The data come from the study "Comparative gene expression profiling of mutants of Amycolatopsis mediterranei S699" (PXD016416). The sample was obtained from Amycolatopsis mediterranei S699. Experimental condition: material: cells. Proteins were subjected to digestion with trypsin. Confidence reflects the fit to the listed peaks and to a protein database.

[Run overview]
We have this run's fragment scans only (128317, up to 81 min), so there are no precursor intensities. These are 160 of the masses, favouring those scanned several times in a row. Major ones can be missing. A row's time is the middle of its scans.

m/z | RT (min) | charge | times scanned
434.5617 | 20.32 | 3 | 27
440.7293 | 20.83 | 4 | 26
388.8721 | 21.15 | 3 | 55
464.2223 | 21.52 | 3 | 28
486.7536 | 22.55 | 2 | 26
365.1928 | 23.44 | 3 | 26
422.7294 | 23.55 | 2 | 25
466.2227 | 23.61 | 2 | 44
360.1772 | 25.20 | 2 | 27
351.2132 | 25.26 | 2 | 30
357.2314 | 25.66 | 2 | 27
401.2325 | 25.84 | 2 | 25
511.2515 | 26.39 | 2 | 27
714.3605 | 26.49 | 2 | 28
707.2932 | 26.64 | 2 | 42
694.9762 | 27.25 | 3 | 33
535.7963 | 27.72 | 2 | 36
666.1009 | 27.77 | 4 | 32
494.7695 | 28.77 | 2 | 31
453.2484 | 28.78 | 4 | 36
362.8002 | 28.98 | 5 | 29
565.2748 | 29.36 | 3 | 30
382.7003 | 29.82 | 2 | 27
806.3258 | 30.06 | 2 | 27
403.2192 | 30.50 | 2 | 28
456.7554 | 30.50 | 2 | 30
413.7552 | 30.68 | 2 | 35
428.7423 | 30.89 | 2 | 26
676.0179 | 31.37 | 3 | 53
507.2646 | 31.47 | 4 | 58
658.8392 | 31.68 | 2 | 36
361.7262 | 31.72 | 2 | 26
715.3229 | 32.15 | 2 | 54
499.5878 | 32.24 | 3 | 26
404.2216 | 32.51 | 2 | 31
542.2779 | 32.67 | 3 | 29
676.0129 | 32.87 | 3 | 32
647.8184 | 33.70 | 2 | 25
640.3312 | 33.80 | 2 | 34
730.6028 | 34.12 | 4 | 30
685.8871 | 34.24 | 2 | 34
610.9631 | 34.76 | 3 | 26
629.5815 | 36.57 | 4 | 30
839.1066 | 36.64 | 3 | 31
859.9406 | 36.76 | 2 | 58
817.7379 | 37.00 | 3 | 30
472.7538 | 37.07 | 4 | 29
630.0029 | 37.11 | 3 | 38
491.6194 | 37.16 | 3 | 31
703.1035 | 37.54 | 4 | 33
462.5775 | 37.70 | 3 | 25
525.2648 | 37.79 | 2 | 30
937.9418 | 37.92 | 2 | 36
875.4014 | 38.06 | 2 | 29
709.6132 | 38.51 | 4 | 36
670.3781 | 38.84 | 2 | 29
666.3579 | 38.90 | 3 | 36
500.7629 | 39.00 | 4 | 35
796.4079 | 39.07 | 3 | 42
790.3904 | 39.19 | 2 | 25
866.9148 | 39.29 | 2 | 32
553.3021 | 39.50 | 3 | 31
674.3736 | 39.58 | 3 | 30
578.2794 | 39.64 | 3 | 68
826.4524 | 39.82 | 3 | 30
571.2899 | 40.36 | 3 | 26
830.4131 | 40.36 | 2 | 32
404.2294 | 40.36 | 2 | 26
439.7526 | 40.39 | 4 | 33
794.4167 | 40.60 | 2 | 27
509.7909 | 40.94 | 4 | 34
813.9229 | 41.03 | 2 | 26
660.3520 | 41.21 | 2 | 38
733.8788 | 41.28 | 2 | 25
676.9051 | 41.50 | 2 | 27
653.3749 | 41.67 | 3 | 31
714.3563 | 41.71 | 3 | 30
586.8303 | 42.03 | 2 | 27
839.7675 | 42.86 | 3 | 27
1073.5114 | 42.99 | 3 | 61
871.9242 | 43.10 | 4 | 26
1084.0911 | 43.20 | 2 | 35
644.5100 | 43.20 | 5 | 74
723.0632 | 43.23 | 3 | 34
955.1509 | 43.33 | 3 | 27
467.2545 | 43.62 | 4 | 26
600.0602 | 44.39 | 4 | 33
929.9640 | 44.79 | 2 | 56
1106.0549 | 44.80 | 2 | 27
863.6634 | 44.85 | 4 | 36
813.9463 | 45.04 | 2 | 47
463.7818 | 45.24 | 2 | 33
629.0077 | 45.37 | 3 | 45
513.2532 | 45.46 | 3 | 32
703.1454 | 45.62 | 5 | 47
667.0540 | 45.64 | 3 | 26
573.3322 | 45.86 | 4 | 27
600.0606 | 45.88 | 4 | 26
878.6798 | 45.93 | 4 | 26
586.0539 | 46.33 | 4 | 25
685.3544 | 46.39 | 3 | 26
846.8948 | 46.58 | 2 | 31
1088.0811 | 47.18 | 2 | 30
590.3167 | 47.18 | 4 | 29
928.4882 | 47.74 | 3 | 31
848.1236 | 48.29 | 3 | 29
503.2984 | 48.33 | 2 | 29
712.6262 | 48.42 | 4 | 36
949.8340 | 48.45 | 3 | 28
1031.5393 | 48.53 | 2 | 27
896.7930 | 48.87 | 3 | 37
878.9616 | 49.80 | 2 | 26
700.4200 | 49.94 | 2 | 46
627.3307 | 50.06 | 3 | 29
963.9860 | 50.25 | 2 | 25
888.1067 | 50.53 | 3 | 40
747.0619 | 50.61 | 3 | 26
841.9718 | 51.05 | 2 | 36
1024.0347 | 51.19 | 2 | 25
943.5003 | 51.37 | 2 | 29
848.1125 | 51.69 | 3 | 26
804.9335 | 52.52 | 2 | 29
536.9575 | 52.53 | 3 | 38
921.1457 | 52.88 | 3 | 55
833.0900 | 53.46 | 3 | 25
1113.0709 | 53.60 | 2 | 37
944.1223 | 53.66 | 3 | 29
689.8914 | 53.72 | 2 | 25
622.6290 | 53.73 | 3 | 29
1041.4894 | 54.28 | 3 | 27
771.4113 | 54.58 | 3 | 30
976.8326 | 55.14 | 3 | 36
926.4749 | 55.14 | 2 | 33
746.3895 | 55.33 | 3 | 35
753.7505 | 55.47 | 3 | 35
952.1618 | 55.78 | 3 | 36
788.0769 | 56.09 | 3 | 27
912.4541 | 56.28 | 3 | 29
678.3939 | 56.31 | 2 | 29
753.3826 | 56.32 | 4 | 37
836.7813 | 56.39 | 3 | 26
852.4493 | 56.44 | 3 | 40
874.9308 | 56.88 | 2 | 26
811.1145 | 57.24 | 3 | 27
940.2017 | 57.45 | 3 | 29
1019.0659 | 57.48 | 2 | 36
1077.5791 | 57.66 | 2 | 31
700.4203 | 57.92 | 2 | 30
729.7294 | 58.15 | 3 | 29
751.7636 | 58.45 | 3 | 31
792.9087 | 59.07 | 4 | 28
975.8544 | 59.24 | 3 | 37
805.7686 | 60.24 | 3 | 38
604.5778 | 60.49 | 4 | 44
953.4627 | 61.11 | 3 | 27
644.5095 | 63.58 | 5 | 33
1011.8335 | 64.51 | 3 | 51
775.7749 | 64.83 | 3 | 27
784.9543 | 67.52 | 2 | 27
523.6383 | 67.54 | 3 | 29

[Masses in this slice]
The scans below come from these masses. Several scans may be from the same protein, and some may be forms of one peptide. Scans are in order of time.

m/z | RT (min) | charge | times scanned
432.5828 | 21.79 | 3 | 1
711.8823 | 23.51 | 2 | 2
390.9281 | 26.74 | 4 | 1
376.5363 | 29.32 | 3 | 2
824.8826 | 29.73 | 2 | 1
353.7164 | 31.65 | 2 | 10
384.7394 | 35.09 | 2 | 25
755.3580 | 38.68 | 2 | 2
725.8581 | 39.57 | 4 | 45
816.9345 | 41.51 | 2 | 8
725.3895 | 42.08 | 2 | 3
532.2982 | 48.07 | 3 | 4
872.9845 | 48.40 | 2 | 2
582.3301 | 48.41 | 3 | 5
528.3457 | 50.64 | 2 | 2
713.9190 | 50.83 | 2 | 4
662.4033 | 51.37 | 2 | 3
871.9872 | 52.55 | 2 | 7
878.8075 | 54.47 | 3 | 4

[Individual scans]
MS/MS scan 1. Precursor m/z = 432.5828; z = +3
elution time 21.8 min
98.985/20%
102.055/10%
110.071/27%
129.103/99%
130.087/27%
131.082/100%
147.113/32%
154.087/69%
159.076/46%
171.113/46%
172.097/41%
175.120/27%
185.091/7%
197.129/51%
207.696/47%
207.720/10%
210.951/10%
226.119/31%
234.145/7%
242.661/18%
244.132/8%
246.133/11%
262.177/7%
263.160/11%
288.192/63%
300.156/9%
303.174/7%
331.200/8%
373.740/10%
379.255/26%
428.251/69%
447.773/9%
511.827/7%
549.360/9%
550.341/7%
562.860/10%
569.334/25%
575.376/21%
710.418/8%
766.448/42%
Interpretation: SADKKPQLPPSK
Confidence: 99%
Source protein: Uncharacterized protein (RAM_39520, A0A9R0P550)
Ions assigned: 129.10 [y1-H2O+], 130.09 [y1-NH3+], 131.08 [a2+], 147.11 [y1+], 159.08 [b2+], 234.15 [y2+], 331.20 [y3+], 428.25 [y4+], 447.77 [y8++], 511.83 [y9++], 569.33 [y10++], 766.45 [y7+]

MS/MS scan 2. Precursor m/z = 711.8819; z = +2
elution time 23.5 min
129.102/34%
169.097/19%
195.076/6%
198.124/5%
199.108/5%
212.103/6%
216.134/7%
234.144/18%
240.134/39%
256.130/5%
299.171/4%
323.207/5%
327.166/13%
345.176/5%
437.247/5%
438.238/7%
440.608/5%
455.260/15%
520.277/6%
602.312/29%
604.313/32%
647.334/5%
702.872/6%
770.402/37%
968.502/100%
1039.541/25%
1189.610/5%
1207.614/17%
Interpretation: KSPAAPTPAPAAESK
Confidence: 90%
Source protein: Uncharacterized protein (RAM_39520, A0A9R0P550)
Ions assigned: 129.10 [y1-H2O+], 169.10 [internal PA], 198.12 [b2-H2O+], 199.11 [b2-NH3+], 216.13 [b2+], 234.14 [y2+], 240.13 [internal PAA], 256.13 [internal SPA], 327.17 [internal SPAA], 345.18 [y3-H2O+], 437.25 [b5-H2O+], 438.24 [b5-NH3+], 455.26 [b5+], 520.28 [y11++], 602.31 [y6+], 604.31 [y13++], 702.87 [precursor-H2O++], 770.40 [y8+], 968.50 [y10+], 1039.54 [y11+], 1189.61 [b13+]

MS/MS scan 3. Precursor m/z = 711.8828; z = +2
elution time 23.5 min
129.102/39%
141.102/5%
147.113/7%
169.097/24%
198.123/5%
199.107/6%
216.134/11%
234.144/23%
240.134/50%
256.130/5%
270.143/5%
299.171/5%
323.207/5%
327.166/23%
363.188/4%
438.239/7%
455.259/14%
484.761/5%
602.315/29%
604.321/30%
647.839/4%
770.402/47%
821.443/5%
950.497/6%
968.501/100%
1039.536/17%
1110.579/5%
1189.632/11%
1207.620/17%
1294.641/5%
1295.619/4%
Same precursor as scan 2 and at about the same time. Shared peaks include scan 2's b5+, b13+, y2+, y6+, y8+, y10+, y11+ and y13++.
Interpretation: KSPAAPTPAPAAESK
Confidence: 99%
Source protein: Uncharacterized protein (RAM_39520, A0A9R0P550)
Ions assigned: 129.10 [y1-H2O+], 141.10 [internal PA-CO], 147.11 [y1+], 169.10 [internal PA], 198.12 [b2-H2O+], 199.11 [b2-NH3+], 216.13 [b2+], 234.14 [y2+], 240.13 [internal PAA], 256.13 [internal SPA], 270.14 [internal APT], 327.17 [internal SPAA], 363.19 [y3+], 438.24 [b5-NH3+], 455.26 [b5+], 484.76 [y10++], 602.32 [y6+], 604.32 [y13++], 647.84 [y14++], 770.40 [y8+], 821.44 [b9+], 950.50 [y10-H2O+], 968.50 [y10+], 1039.54 [y11+], 1110.58 [y12+], 1189.63 [b13+], 1207.62 [y13+], 1294.64 [y14+]

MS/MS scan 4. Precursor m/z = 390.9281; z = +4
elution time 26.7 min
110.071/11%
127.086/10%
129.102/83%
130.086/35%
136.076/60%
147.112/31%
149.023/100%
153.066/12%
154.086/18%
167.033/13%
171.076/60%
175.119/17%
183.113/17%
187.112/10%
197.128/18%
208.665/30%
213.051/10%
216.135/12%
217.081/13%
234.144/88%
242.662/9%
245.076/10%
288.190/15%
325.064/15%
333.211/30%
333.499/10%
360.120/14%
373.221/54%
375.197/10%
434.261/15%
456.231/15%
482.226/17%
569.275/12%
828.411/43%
Interpretation: not identified

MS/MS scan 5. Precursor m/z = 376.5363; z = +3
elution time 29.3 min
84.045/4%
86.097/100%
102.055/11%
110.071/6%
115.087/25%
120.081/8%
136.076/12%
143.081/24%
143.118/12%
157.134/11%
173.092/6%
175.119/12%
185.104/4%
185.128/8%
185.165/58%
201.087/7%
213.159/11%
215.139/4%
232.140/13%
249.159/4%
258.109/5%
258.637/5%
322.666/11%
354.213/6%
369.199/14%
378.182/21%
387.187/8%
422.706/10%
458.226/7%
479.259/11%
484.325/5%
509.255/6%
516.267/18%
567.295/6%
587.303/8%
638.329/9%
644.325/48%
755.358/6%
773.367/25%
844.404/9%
Interpretation: VIAAEGAFHGR
Confidence: 99%
Source protein: Acetylornithine aminotransferase (argD, A0A9R0UBF9)
Ions assigned: 84.05 [imm. E-H2O], 86.10 [imm. L/I], 102.06 [imm. E], 110.07 [imm. H], 115.09 [internal AA-CO], 120.08 [imm. F], 143.08 [internal AA], 157.13 [internal IA-CO], 173.09 [internal AE-CO], 175.12 [y1+], 185.10 [y3++], 185.13 [internal IA], 185.17 [a2+], 201.09 [internal AE], 213.16 [b2+], 232.14 [y2+], 258.11 [internal AEG], 258.64 [y4++], 322.67 [y6++], 369.20 [y3+], 378.18 [y7-H2O++], 387.19 [y7++], 422.71 [y8++], 458.23 [y9++], 516.27 [y4+], 587.30 [y5+], 644.33 [y6+], 755.36 [y7-H2O+], 773.37 [y7+], 844.40 [y8+]

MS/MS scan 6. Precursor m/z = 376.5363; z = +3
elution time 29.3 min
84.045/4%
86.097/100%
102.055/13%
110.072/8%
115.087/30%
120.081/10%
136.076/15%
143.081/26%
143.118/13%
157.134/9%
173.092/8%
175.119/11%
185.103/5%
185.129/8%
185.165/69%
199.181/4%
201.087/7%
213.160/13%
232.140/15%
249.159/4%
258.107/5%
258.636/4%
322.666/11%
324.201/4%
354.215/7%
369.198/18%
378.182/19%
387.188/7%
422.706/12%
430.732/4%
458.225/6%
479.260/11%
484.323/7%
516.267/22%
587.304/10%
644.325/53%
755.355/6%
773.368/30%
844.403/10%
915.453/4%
Same precursor as scan 5 and at about the same time. Recurring here: that scan's y5+, y6+, y6++, y7+, y7++, y8+, y8++ and y9++.
Interpretation: VIAAEGAFHGR
Confidence: 99%
Source protein: Acetylornithine aminotransferase (argD, A0A9R0UBF9)
Ions assigned: 84.05 [imm. E-H2O], 86.10 [imm. L/I], 102.06 [imm. E], 110.07 [imm. H], 115.09 [internal AA-CO], 120.08 [imm. F], 143.08 [internal AA], 157.13 [internal IA-CO], 173.09 [internal AE-CO], 175.12 [y1+], 185.10 [y3++], 185.13 [internal IA], 185.17 [a2+], 201.09 [internal AE], 213.16 [b2+], 232.14 [y2+], 258.11 [internal AEG], 258.64 [y4++], 322.67 [y6++], 369.20 [y3+], 378.18 [y7-H2O++], 387.19 [y7++], 422.71 [y8++], 458.23 [y9++], 516.27 [y4+], 587.30 [y5+], 644.33 [y6+], 755.36 [y7-H2O+], 773.37 [y7+], 844.40 [y8+]

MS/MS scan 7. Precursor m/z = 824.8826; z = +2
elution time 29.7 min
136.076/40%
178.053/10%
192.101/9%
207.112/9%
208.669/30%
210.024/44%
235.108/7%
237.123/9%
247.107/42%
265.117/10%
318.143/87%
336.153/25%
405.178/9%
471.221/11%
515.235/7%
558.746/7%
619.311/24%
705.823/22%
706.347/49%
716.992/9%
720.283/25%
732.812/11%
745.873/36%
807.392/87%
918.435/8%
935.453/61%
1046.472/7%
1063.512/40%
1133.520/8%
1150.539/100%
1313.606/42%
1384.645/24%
Interpretation: YTAYSQQTSSNTAAR
Confidence: 99%
Source protein: PPE family domain-containing protein (RAM_47810, A0A9R0P823)
Ions assigned: 136.08 [imm. Y], 207.11 [internal AY-CO], 235.11 [internal AY], 237.12 [a2+], 247.11 [b2-H2O+], 265.12 [b2+], 318.14 [b3-H2O+], 336.15 [b3+], 619.31 [y6+], 706.35 [y7+], 807.39 [y8+], 918.44 [y9-NH3+], 935.45 [y9+], 1046.47 [y10-NH3+], 1063.51 [y10+], 1133.52 [y11-NH3+], 1150.54 [y11+], 1313.61 [y12+], 1384.65 [y13+]

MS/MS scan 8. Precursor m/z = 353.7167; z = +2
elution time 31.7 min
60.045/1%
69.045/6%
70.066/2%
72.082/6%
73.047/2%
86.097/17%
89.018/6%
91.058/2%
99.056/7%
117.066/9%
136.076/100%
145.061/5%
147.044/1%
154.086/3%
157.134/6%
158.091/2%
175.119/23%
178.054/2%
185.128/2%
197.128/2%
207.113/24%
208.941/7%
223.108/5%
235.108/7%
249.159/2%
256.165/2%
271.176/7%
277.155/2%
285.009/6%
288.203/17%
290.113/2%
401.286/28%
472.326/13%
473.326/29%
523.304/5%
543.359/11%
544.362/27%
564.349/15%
Interpretation: unassigned

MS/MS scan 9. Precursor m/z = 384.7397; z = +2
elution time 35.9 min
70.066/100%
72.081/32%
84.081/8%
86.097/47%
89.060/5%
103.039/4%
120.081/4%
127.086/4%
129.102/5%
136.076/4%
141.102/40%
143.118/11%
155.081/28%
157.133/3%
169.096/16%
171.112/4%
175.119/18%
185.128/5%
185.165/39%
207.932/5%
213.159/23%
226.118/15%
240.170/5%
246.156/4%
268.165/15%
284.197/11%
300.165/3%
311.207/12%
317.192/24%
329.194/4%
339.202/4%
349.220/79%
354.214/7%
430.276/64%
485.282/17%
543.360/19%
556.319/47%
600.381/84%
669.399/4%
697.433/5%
Interpretation: APGIIAAR
Confidence: 99%
Source protein: Uncharacterized protein (RAM_39520, A0A9R0P550)
Ions assigned: 70.07 [imm. P], 86.10 [imm. L/I], 127.09 [internal PG-CO], 141.10 [a2+], 143.12 [internal GI-CO], 155.08 [internal PG], 157.13 [internal IA-CO], 169.10 [b2+], 171.11 [internal GI], 175.12 [y1+], 185.13 [internal IA], 226.12 [b3+], 246.16 [y2+], 268.17 [internal PGI], 300.17 [y3-NH3+], 311.21 [a4+], 317.19 [y3+], 339.20 [b4+], 349.22 [y7++], 430.28 [y4+], 543.36 [y5+], 600.38 [y6+], 697.43 [y7+]
Probably mixed in: VLAVGPGR, charge 2, m/z 384.74; its peaks: 213.16 [b2+], 284.20 [b3+], 329.19 [y3+], 485.28 [y5+], 556.32 [y6+], 669.40 [y7+]

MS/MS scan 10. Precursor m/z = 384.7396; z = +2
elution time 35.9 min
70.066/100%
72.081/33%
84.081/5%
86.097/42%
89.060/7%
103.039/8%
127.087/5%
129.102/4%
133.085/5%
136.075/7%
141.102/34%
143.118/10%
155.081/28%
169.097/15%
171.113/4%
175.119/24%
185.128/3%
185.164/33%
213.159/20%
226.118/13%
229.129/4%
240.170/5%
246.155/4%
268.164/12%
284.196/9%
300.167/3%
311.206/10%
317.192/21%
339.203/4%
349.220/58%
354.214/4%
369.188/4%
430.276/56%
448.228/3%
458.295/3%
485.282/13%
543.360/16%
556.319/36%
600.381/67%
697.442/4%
The same precursor as scan 9 and at about the same time. Recurring here: scan 9's b4+, y1+, y2+, y3+, y4+, y5+, y6+ and y7++.
Interpretation: APGIIAAR
Confidence: 99%
Source protein: Uncharacterized protein (RAM_39520, A0A9R0P550)
Ions assigned: 70.07 [imm. P], 86.10 [imm. L/I], 127.09 [internal PG-CO], 141.10 [a2+], 143.12 [internal GI-CO], 155.08 [internal PG], 169.10 [b2+], 171.11 [internal GI], 175.12 [y1+], 185.13 [internal IA], 226.12 [b3+], 229.13 [y2-NH3+], 246.16 [y2+], 268.16 [internal PGI], 284.20 [internal GII], 300.17 [y3-NH3+], 311.21 [a4+], 317.19 [y3+], 339.20 [b4+], 349.22 [y7++], 430.28 [y4+], 543.36 [y5+], 600.38 [y6+]

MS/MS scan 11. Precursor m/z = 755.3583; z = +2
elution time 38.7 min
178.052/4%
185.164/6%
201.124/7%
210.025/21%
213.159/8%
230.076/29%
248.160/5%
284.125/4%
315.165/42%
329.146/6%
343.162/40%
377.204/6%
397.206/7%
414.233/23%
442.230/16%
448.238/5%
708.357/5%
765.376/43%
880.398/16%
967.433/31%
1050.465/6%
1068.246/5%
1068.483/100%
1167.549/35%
Interpretation: GGDLVTSDGPYAETK
Confidence: 99%
Source protein: YCII-related domain-containing protein (RAM_47100, A0A9R0P7Z0)
Ions assigned: 185.16 [internal LV-CO], 201.12 [internal VT], 213.16 [internal LV], 230.08 [b3+], 248.16 [y2+], 315.17 [a4+], 343.16 [b4+], 377.20 [y3+], 414.23 [a5+], 442.23 [b5+], 448.24 [y4+], 708.36 [y6+], 765.38 [y7+], 880.40 [y8+], 967.43 [y9+], 1050.47 [y10-H2O+], 1068.48 [y10+], 1167.55 [y11+]

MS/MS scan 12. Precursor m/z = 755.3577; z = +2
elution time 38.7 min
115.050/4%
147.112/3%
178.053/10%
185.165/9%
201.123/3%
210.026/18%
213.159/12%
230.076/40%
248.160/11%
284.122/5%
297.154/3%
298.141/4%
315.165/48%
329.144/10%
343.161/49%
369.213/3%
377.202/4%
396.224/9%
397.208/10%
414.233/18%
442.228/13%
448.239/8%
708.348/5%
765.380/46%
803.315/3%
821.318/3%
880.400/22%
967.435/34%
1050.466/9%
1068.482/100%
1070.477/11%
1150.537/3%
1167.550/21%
The same precursor as scan 11 and at about the same time. The peaks in common include scan 11's y3+, y4+, y6+, y7+, y8+, y9+, y10+ and y11+.
Interpretation: GGDLVTSDGPYAETK
Confidence: 99%
Source protein: YCII-related domain-containing protein (RAM_47100, A0A9R0P7Z0)
Ions assigned: 115.05 [b2+], 147.11 [y1+], 185.17 [internal LV-CO], 201.12 [internal VT], 213.16 [internal LV], 230.08 [b3+], 248.16 [y2+], 315.17 [a4+], 343.16 [b4+], 377.20 [y3+], 414.23 [a5+], 442.23 [b5+], 448.24 [y4+], 708.35 [y6+], 765.38 [y7+], 880.40 [y8+], 967.44 [y9+], 1050.47 [y10-H2O+], 1068.48 [y10+], 1167.55 [y11+]

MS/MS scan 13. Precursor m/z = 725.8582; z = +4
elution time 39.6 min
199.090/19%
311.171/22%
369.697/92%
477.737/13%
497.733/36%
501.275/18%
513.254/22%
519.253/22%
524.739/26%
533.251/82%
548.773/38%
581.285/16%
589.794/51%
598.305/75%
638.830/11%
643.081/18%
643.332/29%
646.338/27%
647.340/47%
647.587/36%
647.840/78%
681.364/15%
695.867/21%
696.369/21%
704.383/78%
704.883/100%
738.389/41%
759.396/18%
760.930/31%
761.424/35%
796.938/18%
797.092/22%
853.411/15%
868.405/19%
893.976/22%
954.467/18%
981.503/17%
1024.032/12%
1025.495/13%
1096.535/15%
Interpretation: unidentified

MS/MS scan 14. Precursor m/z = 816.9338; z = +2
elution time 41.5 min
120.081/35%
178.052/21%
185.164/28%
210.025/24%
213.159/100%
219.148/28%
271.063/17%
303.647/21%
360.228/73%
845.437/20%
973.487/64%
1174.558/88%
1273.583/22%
Interpretation: VLFVNSGAEANEAALK
Confidence: 90%
Source protein: Acetylornithine aminotransferase (argD, A0A9R0UBF9)
Ions assigned: 120.08 [imm. F], 185.16 [a2+], 213.16 [b2+], 360.23 [b3+], 845.44 [y8+], 973.49 [y10+], 1174.56 [y12+]

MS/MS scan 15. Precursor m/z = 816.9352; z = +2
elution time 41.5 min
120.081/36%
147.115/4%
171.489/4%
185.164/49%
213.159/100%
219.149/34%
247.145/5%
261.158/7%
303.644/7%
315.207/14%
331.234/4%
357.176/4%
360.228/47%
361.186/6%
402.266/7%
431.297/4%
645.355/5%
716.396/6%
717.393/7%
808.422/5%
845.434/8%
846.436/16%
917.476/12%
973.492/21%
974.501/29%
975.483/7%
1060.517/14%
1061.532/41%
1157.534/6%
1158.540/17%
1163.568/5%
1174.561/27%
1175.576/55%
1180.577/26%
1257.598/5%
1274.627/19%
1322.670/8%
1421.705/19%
The same precursor as scan 14 and at about the same time. The peaks in common include that scan's b2+, b3+, y8+, y10+ and y12+.
Interpretation: VLFVNSGAEANEAALK
Confidence: 99%
Source protein: Acetylornithine aminotransferase (argD, A0A9R0UBF9)
Ions assigned: 120.08 [imm. F], 147.12 [y1+], 185.16 [a2+], 213.16 [b2+], 219.15 [internal FV-CO], 247.15 [internal FV], 261.16 [internal LF], 331.23 [y3+], 360.23 [b3+], 361.19 [internal FVN], 402.27 [y4+], 645.36 [y6+], 716.40 [y7+], 717.39 [b7+], 808.42 [precursor-NH3++], 845.43 [y8+], 917.48 [b9+], 973.49 [y10+], 1060.52 [y11+], 1157.53 [y12-NH3+], 1174.56 [y12+]

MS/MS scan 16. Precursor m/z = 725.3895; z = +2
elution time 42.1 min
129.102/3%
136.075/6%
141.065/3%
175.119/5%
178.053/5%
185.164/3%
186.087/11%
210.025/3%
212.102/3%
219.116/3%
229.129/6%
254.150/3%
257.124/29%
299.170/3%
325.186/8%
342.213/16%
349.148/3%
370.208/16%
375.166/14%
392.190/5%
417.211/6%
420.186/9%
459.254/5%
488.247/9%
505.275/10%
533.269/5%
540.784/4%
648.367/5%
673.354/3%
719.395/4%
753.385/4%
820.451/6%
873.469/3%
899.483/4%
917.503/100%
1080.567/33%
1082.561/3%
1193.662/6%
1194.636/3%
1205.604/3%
Interpretation: GGAALYPTATATTVR
Confidence: 99%
Source protein: YCII-related domain-containing protein (RAM_47100, A0A9R0P7Z0)
Ions assigned: 136.08 [imm. Y], 175.12 [y1+], 186.09 [b3+], 229.13 [a4+], 257.12 [b4+], 342.21 [a5+], 370.21 [b5+], 459.25 [y9++], 505.28 [a6+], 533.27 [b6+], 540.78 [y10++], 648.37 [y6+], 820.45 [y8+], 917.50 [y9+], 1080.57 [y10+]

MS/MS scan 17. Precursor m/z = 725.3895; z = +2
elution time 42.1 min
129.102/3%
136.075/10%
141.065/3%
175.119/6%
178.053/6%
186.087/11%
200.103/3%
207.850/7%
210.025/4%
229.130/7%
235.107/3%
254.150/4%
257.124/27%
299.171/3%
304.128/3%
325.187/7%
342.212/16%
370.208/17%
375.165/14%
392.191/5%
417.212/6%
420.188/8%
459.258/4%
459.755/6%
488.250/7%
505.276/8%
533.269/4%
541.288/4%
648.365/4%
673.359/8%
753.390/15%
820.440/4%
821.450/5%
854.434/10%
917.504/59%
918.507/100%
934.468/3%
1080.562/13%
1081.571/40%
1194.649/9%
Same precursor as scan 16 and at about the same time. Shared peaks include scan 16's b4+, b5+, b6+, y1+, y6+, y9+, y9++ and y10+.
Interpretation: GGAALYPTATATTVR
Confidence: 99%
Source protein: YCII-related domain-containing protein (RAM_47100, A0A9R0P7Z0)
Ions assigned: 136.08 [imm. Y], 175.12 [y1+], 186.09 [b3+], 200.10 [internal GAA], 229.13 [a4+], 257.12 [b4+], 342.21 [a5+], 370.21 [b5+], 459.26 [y9++], 505.28 [a6+], 533.27 [b6+], 648.37 [y6+], 917.50 [y9+], 1080.56 [y10+]

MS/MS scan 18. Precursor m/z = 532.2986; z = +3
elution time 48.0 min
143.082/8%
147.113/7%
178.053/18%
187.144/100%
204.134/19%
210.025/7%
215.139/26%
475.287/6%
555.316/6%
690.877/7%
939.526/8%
Interpretation: TIAAEGLLDHVASLGK
Confidence: 90%
Source protein: Acetylornithine aminotransferase (argD, A0A9R0UBF9)
Ions assigned: 143.08 [internal AA], 147.11 [y1+], 187.14 [a2+], 204.13 [y2+], 215.14 [b2+], 475.29 [y5+], 555.32 [y11++], 690.88 [y14++], 939.53 [y9+]

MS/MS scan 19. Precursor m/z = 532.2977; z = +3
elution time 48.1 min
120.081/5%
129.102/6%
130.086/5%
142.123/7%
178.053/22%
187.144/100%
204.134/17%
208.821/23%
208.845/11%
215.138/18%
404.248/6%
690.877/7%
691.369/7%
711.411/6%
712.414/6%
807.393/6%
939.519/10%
Same precursor as scan 18 and at about the same time. Recurring here: that scan's b2+, y2+, y9+ and y14++.
Interpretation: TIAAEGLLDHVASLGK
Confidence: 90%
Source protein: Acetylornithine aminotransferase (argD, A0A9R0UBF9)
Ions assigned: 129.10 [y1-H2O+], 130.09 [y1-NH3+], 187.14 [a2+], 204.13 [y2+], 215.14 [b2+], 404.25 [y4+], 690.88 [y14++], 711.41 [y7+], 939.52 [y9+]

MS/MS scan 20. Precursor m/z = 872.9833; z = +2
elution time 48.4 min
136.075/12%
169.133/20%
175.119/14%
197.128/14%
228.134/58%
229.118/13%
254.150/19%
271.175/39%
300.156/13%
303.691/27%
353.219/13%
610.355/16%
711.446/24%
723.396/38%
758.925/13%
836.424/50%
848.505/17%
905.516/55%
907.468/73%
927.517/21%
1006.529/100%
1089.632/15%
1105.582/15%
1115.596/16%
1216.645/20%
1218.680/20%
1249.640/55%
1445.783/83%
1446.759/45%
Interpretation: DIAAGVEALGHPLVAGVR
Confidence: 90%
Source protein: Acetylornithine aminotransferase (argD, A0A9R0UBF9)
Ions assigned: 175.12 [y1+], 229.12 [b2+], 300.16 [b3+], 711.45 [y7+], 723.40 [y15++], 758.93 [y16++], 848.51 [y8+], 905.52 [y9+], 1089.63 [y11+], 1218.68 [y12+], 1445.78 [y15+]
Probably mixed in: GLGAPVGSVVAGSAAFVER, charge 2, m/z 872.47; its peaks: 228.13 [b3+], 836.42 [y8+], 1006.53 [y10+], 1249.64 [y13+]

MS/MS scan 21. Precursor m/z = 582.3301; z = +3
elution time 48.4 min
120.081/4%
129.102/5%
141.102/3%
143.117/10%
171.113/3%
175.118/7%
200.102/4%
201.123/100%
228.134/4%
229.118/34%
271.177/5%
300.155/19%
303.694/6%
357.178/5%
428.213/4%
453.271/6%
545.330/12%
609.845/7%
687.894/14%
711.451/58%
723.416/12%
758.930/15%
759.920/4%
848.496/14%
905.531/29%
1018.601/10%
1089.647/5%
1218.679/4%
The same neutral mass as scan 20, in a different charge state and at about the same time. Recurring here: scan 20's b3+, y1+, y7+, y8+, y9+, y11+, y12+ and y16++.
Interpretation: DIAAGVEALGHPLVAGVR
Confidence: 99%
Source protein: Acetylornithine aminotransferase (argD, A0A9R0UBF9)
Ions assigned: 143.12 [internal LG-CO], 171.11 [internal LG], 175.12 [y1+], 200.10 [internal AAG], 201.12 [a2+], 228.13 [internal AGV], 229.12 [b2+], 300.16 [b3+], 357.18 [internal AGVE], 428.21 [b5+], 453.27 [y9++], 545.33 [y11++], 609.85 [y12++], 687.89 [y14++], 711.45 [y7+], 723.42 [y15++], 758.93 [y16++], 848.50 [y8+], 905.53 [y9+], 1018.60 [y10+], 1089.65 [y11+], 1218.68 [y12+]

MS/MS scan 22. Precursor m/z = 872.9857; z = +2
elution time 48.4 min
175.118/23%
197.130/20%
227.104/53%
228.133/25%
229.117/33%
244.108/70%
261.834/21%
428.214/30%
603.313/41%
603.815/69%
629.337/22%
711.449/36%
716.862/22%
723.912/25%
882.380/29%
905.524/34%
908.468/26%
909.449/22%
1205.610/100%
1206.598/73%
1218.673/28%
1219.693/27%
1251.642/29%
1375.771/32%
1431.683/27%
Same precursor as scan 20 and at about the same time. Recurring here: that scan's b2+, y1+, y7+, y9+ and y12+.
Interpretation: DIAAGVEALGHPLVAGVR
Confidence: 90%
Source protein: Acetylornithine aminotransferase (argD, A0A9R0UBF9)
Ions assigned: 175.12 [y1+], 228.13 [internal AGV], 229.12 [b2+], 428.21 [b5+], 711.45 [y7+], 905.52 [y9+], 1218.67 [y12+]

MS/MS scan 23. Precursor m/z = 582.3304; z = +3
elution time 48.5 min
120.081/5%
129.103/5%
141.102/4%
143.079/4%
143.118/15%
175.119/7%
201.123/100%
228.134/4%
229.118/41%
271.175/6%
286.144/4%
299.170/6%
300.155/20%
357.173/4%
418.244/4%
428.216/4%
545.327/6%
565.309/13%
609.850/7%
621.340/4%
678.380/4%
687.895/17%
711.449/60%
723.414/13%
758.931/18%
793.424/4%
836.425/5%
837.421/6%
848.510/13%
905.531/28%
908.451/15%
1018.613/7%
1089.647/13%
The same precursor as scan 21 and at about the same time. Shared peaks include scan 21's y9+, y10+, y11+, y11++, y12++, y14++, y15++ and y16++.
Interpretation: DIAAGVEALGHPLVAGVR
Confidence: 99%
Source protein: Acetylornithine aminotransferase (argD, A0A9R0UBF9)
Ions assigned: 175.12 [y1+], 201.12 [a2+], 228.13 [internal AGV], 229.12 [b2+], 299.17 [internal AAGV], 300.16 [b3+], 357.17 [internal AGVE], 428.22 [b5+], 545.33 [y11++], 609.85 [y12++], 687.90 [y14++], 711.45 [y7+], 723.41 [y15++], 758.93 [y16++], 848.51 [y8+], 905.53 [y9+], 1018.61 [y10+], 1089.65 [y11+]

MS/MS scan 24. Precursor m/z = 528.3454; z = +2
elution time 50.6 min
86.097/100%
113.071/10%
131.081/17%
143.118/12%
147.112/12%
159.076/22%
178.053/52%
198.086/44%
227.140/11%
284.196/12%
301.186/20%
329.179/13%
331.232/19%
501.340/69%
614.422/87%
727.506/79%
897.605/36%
Interpretation: GTGLLLGIALK
Confidence: 99%
Source protein: Acetylornithine aminotransferase (argD, A0A9R0UBF9)
Ions assigned: 86.10 [imm. L/I], 131.08 [a2+], 147.11 [y1+], 159.08 [b2+], 198.09 [b3-H2O+], 284.20 [internal GLL], 301.19 [a4+], 329.18 [b4+], 331.23 [y3+], 501.34 [y5+], 614.42 [y6+], 727.51 [y7+], 897.61 [y9+]

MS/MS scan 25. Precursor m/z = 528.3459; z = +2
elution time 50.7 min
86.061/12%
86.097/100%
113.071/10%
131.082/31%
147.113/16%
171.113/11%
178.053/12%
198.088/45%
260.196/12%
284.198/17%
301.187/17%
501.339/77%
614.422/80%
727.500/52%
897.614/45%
Same precursor as scan 24 and at about the same time. Recurring here: that scan's y1+, y5+, y6+, y7+ and y9+.
Interpretation: GTGLLLGIALK
Confidence: 99%
Source protein: Acetylornithine aminotransferase (argD, A0A9R0UBF9)
Ions assigned: 86.10 [imm. L/I], 131.08 [a2+], 147.11 [y1+], 171.11 [internal GL], 198.09 [b3-H2O+], 260.20 [y2+], 284.20 [internal GLL], 501.34 [y5+], 614.42 [y6+], 727.50 [y7+], 897.61 [y9+]

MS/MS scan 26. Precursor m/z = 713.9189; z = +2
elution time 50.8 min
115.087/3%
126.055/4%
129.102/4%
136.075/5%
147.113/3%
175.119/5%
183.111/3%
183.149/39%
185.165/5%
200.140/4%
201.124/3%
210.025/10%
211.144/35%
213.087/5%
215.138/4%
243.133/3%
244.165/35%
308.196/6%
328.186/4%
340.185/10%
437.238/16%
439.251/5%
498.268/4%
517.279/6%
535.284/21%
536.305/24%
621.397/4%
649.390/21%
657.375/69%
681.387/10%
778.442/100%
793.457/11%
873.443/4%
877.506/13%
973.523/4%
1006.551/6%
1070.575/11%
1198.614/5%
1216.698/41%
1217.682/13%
Interpretation: LPPLEVPPPGSVPK
Confidence: 99%
Source protein: Uncharacterized protein (RAM_39520, A0A9R0P550)
Ions assigned: 129.10 [y1-H2O+], 147.11 [y1+], 183.15 [a2+], 211.14 [b2+], 215.14 [internal LE-CO], 243.13 [internal LE], 244.17 [y2+], 308.20 [b3+], 340.19 [internal PLE], 437.24 [internal PPLE], 439.25 [internal PLEV], 535.28 [internal PPPGSV], 536.31 [internal PPLEV], 621.40 [a6+], 649.39 [b6+], 657.38 [y13++], 681.39 [y7+], 778.44 [y8+], 877.51 [y9+], 1006.55 [y10+], 1216.70 [y12+]

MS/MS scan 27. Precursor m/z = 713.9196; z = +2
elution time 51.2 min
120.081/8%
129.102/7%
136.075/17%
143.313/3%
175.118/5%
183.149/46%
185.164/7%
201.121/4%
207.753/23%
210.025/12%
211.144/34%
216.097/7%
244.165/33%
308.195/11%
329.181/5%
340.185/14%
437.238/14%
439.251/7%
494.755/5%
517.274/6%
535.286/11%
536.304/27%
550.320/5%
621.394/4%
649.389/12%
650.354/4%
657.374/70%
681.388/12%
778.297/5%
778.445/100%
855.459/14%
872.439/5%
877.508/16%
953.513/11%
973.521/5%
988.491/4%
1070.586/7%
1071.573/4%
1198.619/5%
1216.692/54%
The same precursor as scan 26 and at about the same time. Recurring here: scan 26's b3+, b6+, y2+, y7+, y8+, y9+, y12+ and y13++.
Interpretation: LPPLEVPPPGSVPK
Confidence: 98%
Source protein: Uncharacterized protein (RAM_39520, A0A9R0P550)
Ions assigned: 129.10 [y1-H2O+], 183.15 [a2+], 211.14 [b2+], 244.17 [y2+], 308.20 [b3+], 340.19 [internal PLE], 437.24 [internal PPLE], 439.25 [internal PLEV], 535.29 [internal PPPGSV], 536.30 [internal PPLEV], 550.32 [b5+], 621.39 [a6+], 649.39 [b6+], 657.37 [y13++], 681.39 [y7+], 778.45 [y8+], 877.51 [y9+], 1216.69 [y12+]

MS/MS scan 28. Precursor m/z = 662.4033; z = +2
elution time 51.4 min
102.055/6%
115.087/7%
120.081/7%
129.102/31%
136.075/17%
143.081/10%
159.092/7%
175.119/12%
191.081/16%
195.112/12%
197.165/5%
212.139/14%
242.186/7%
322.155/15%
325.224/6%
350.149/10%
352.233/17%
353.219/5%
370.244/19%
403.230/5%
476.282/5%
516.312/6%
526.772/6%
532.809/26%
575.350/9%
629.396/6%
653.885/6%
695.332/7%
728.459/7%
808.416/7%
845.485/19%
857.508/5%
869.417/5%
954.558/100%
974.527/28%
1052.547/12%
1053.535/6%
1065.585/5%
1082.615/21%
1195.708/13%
Interpretation: unidentified

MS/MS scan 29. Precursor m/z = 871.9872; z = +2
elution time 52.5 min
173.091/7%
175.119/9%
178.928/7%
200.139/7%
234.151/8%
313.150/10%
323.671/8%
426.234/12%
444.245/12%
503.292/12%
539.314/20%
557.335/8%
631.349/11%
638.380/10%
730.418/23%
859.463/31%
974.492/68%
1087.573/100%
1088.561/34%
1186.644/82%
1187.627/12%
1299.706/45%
Interpretation: ATGTLLVLDEVQTGLGR
Confidence: 99%
Source protein: Acetylornithine aminotransferase (argD, A0A9R0UBF9)
Ions assigned: 173.09 [b2+], 175.12 [y1+], 313.15 [b4-H2O+], 426.23 [b5-H2O+], 444.25 [b5+], 503.29 [y5+], 539.31 [b6-H2O+], 557.34 [b6+], 631.35 [y6+], 638.38 [b7-H2O+], 730.42 [y7+], 859.46 [y8+], 974.49 [y9+], 1087.57 [y10+], 1186.64 [y11+]

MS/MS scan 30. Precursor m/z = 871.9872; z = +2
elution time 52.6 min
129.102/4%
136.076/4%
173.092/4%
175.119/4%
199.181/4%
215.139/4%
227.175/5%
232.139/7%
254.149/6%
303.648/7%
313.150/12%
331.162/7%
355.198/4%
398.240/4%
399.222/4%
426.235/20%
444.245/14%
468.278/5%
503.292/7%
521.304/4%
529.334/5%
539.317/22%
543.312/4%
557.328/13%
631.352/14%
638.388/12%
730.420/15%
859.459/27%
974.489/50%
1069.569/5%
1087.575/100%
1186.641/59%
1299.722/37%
Same precursor as scan 29 and at about the same time. Shared peaks include that scan's y1+, y5+, y6+, y7+, y8+, y9+, y10+ and y11+.
Interpretation: ATGTLLVLDEVQTGLGR
Confidence: 99%
Source protein: Acetylornithine aminotransferase (argD, A0A9R0UBF9)
Ions assigned: 173.09 [b2+], 175.12 [y1+], 199.18 [internal LL-CO], 215.14 [internal TL], 227.18 [internal LL], 232.14 [y2+], 313.15 [b4-H2O+], 331.16 [b4+], 426.24 [b5-H2O+], 444.25 [b5+], 503.29 [y5+], 529.33 [a6+], 539.32 [b6-H2O+], 557.33 [b6+], 631.35 [y6+], 638.39 [b7-H2O+], 730.42 [y7+], 859.46 [y8+], 974.49 [y9+], 1069.57 [y10-H2O+], 1087.58 [y10+], 1186.64 [y11+], 1299.72 [y12+]

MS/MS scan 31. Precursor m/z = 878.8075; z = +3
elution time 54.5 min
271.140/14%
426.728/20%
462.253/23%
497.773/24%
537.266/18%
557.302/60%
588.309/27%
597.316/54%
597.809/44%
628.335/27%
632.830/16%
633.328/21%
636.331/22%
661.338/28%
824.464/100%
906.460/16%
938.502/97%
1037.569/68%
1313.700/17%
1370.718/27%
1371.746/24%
Interpretation: QPVSAAVAQAAQAAGYLVNPVAPDAVR
Confidence: 90%
Source protein: Acetylornithine aminotransferase (argD, A0A9R0UBF9)
Ions assigned: 271.14 [internal AQA], 537.27 [b6-NH3+], 557.30 [y5+], 628.34 [y6+], 636.33 [b7-NH3+], 824.46 [y8+], 906.46 [b10-NH3+], 938.50 [y9+], 1037.57 [y10+], 1313.70 [y12+], 1370.72 [y13+]

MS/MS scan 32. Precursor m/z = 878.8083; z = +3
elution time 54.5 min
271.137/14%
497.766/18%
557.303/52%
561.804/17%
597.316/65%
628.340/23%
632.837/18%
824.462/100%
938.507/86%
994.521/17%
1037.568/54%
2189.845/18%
Same precursor as scan 31 and at about the same time. Shared peaks include scan 31's y5+, y6+, y8+, y9+ and y10+.
Interpretation: QPVSAAVAQAAQAAGYLVNPVAPDAVR
Confidence: 60%
Source protein: Acetylornithine aminotransferase (argD, A0A9R0UBF9), if the peptide is right
Ions assigned: 271.14 [internal AQA], 557.30 [y5+], 628.34 [y6+], 824.46 [y8+], 938.51 [y9+], 994.52 [b11+], 1037.57 [y10+]

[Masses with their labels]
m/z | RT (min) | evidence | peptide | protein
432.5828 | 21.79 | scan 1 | SADKKPQLPPSK | Uncharacterized protein (A0A9R0P550)
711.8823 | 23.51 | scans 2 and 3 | KSPAAPTPAPAAESK | Uncharacterized protein (A0A9R0P550)
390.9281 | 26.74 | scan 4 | unknown | -
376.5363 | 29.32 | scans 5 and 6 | VIAAEGAFHGR | argD
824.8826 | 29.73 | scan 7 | YTAYSQQTSSNTAAR | PPE family domain-containing protein (A0A9R0P823)
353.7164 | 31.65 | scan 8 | unknown | -
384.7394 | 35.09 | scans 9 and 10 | APGIIAAR | Uncharacterized protein (A0A9R0P550)
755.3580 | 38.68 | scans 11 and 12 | GGDLVTSDGPYAETK | YCII-related domain-containing protein (A0A9R0P7Z0)
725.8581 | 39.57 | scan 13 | unknown | -
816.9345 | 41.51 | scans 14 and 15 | VLFVNSGAEANEAALK | argD
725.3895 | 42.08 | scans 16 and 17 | GGAALYPTATATTVR | YCII-related domain-containing protein (A0A9R0P7Z0)
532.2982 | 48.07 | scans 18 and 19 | TIAAEGLLDHVASLGK | argD
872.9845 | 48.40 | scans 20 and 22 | DIAAGVEALGHPLVAGVR | argD
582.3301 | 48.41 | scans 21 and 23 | DIAAGVEALGHPLVAGVR | argD
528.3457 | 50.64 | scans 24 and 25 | GTGLLLGIALK | argD
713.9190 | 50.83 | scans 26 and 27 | LPPLEVPPPGSVPK | Uncharacterized protein (A0A9R0P550)
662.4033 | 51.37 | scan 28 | unknown | -
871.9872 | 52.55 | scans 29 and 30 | ATGTLLVLDEVQTGLGR | argD
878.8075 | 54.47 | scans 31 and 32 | QPVSAAVAQAAQAAGYLVNPVAPDAVR | argD

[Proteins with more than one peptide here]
- Scans 1, 2, 3, 9, 10, 26 and 27: 4 peptides of Uncharacterized protein (RAM_39520, A0A9R0P550). These scans cover residues 31-38, 81-94, 100-111 and 121-135 of its 141 residues.
- Scans 5, 6, 14, 15, 18, 19, 20, 21, 22, 23, 24, 25, 29, 30 and 31: 7 peptides of Acetylornithine aminotransferase (argD, A0A9R0UBF9). These scans cover residues 110-125, 135-145, 219-235 and 302-373 of its 404 residues. Scan 32 may belong here too.
- Scans 11, 12, 16 and 17: 2 peptides of YCII-related domain-containing protein (RAM_47100, A0A9R0P7Z0). These scans cover residues 40-54 and 60-74 of its 116 residues.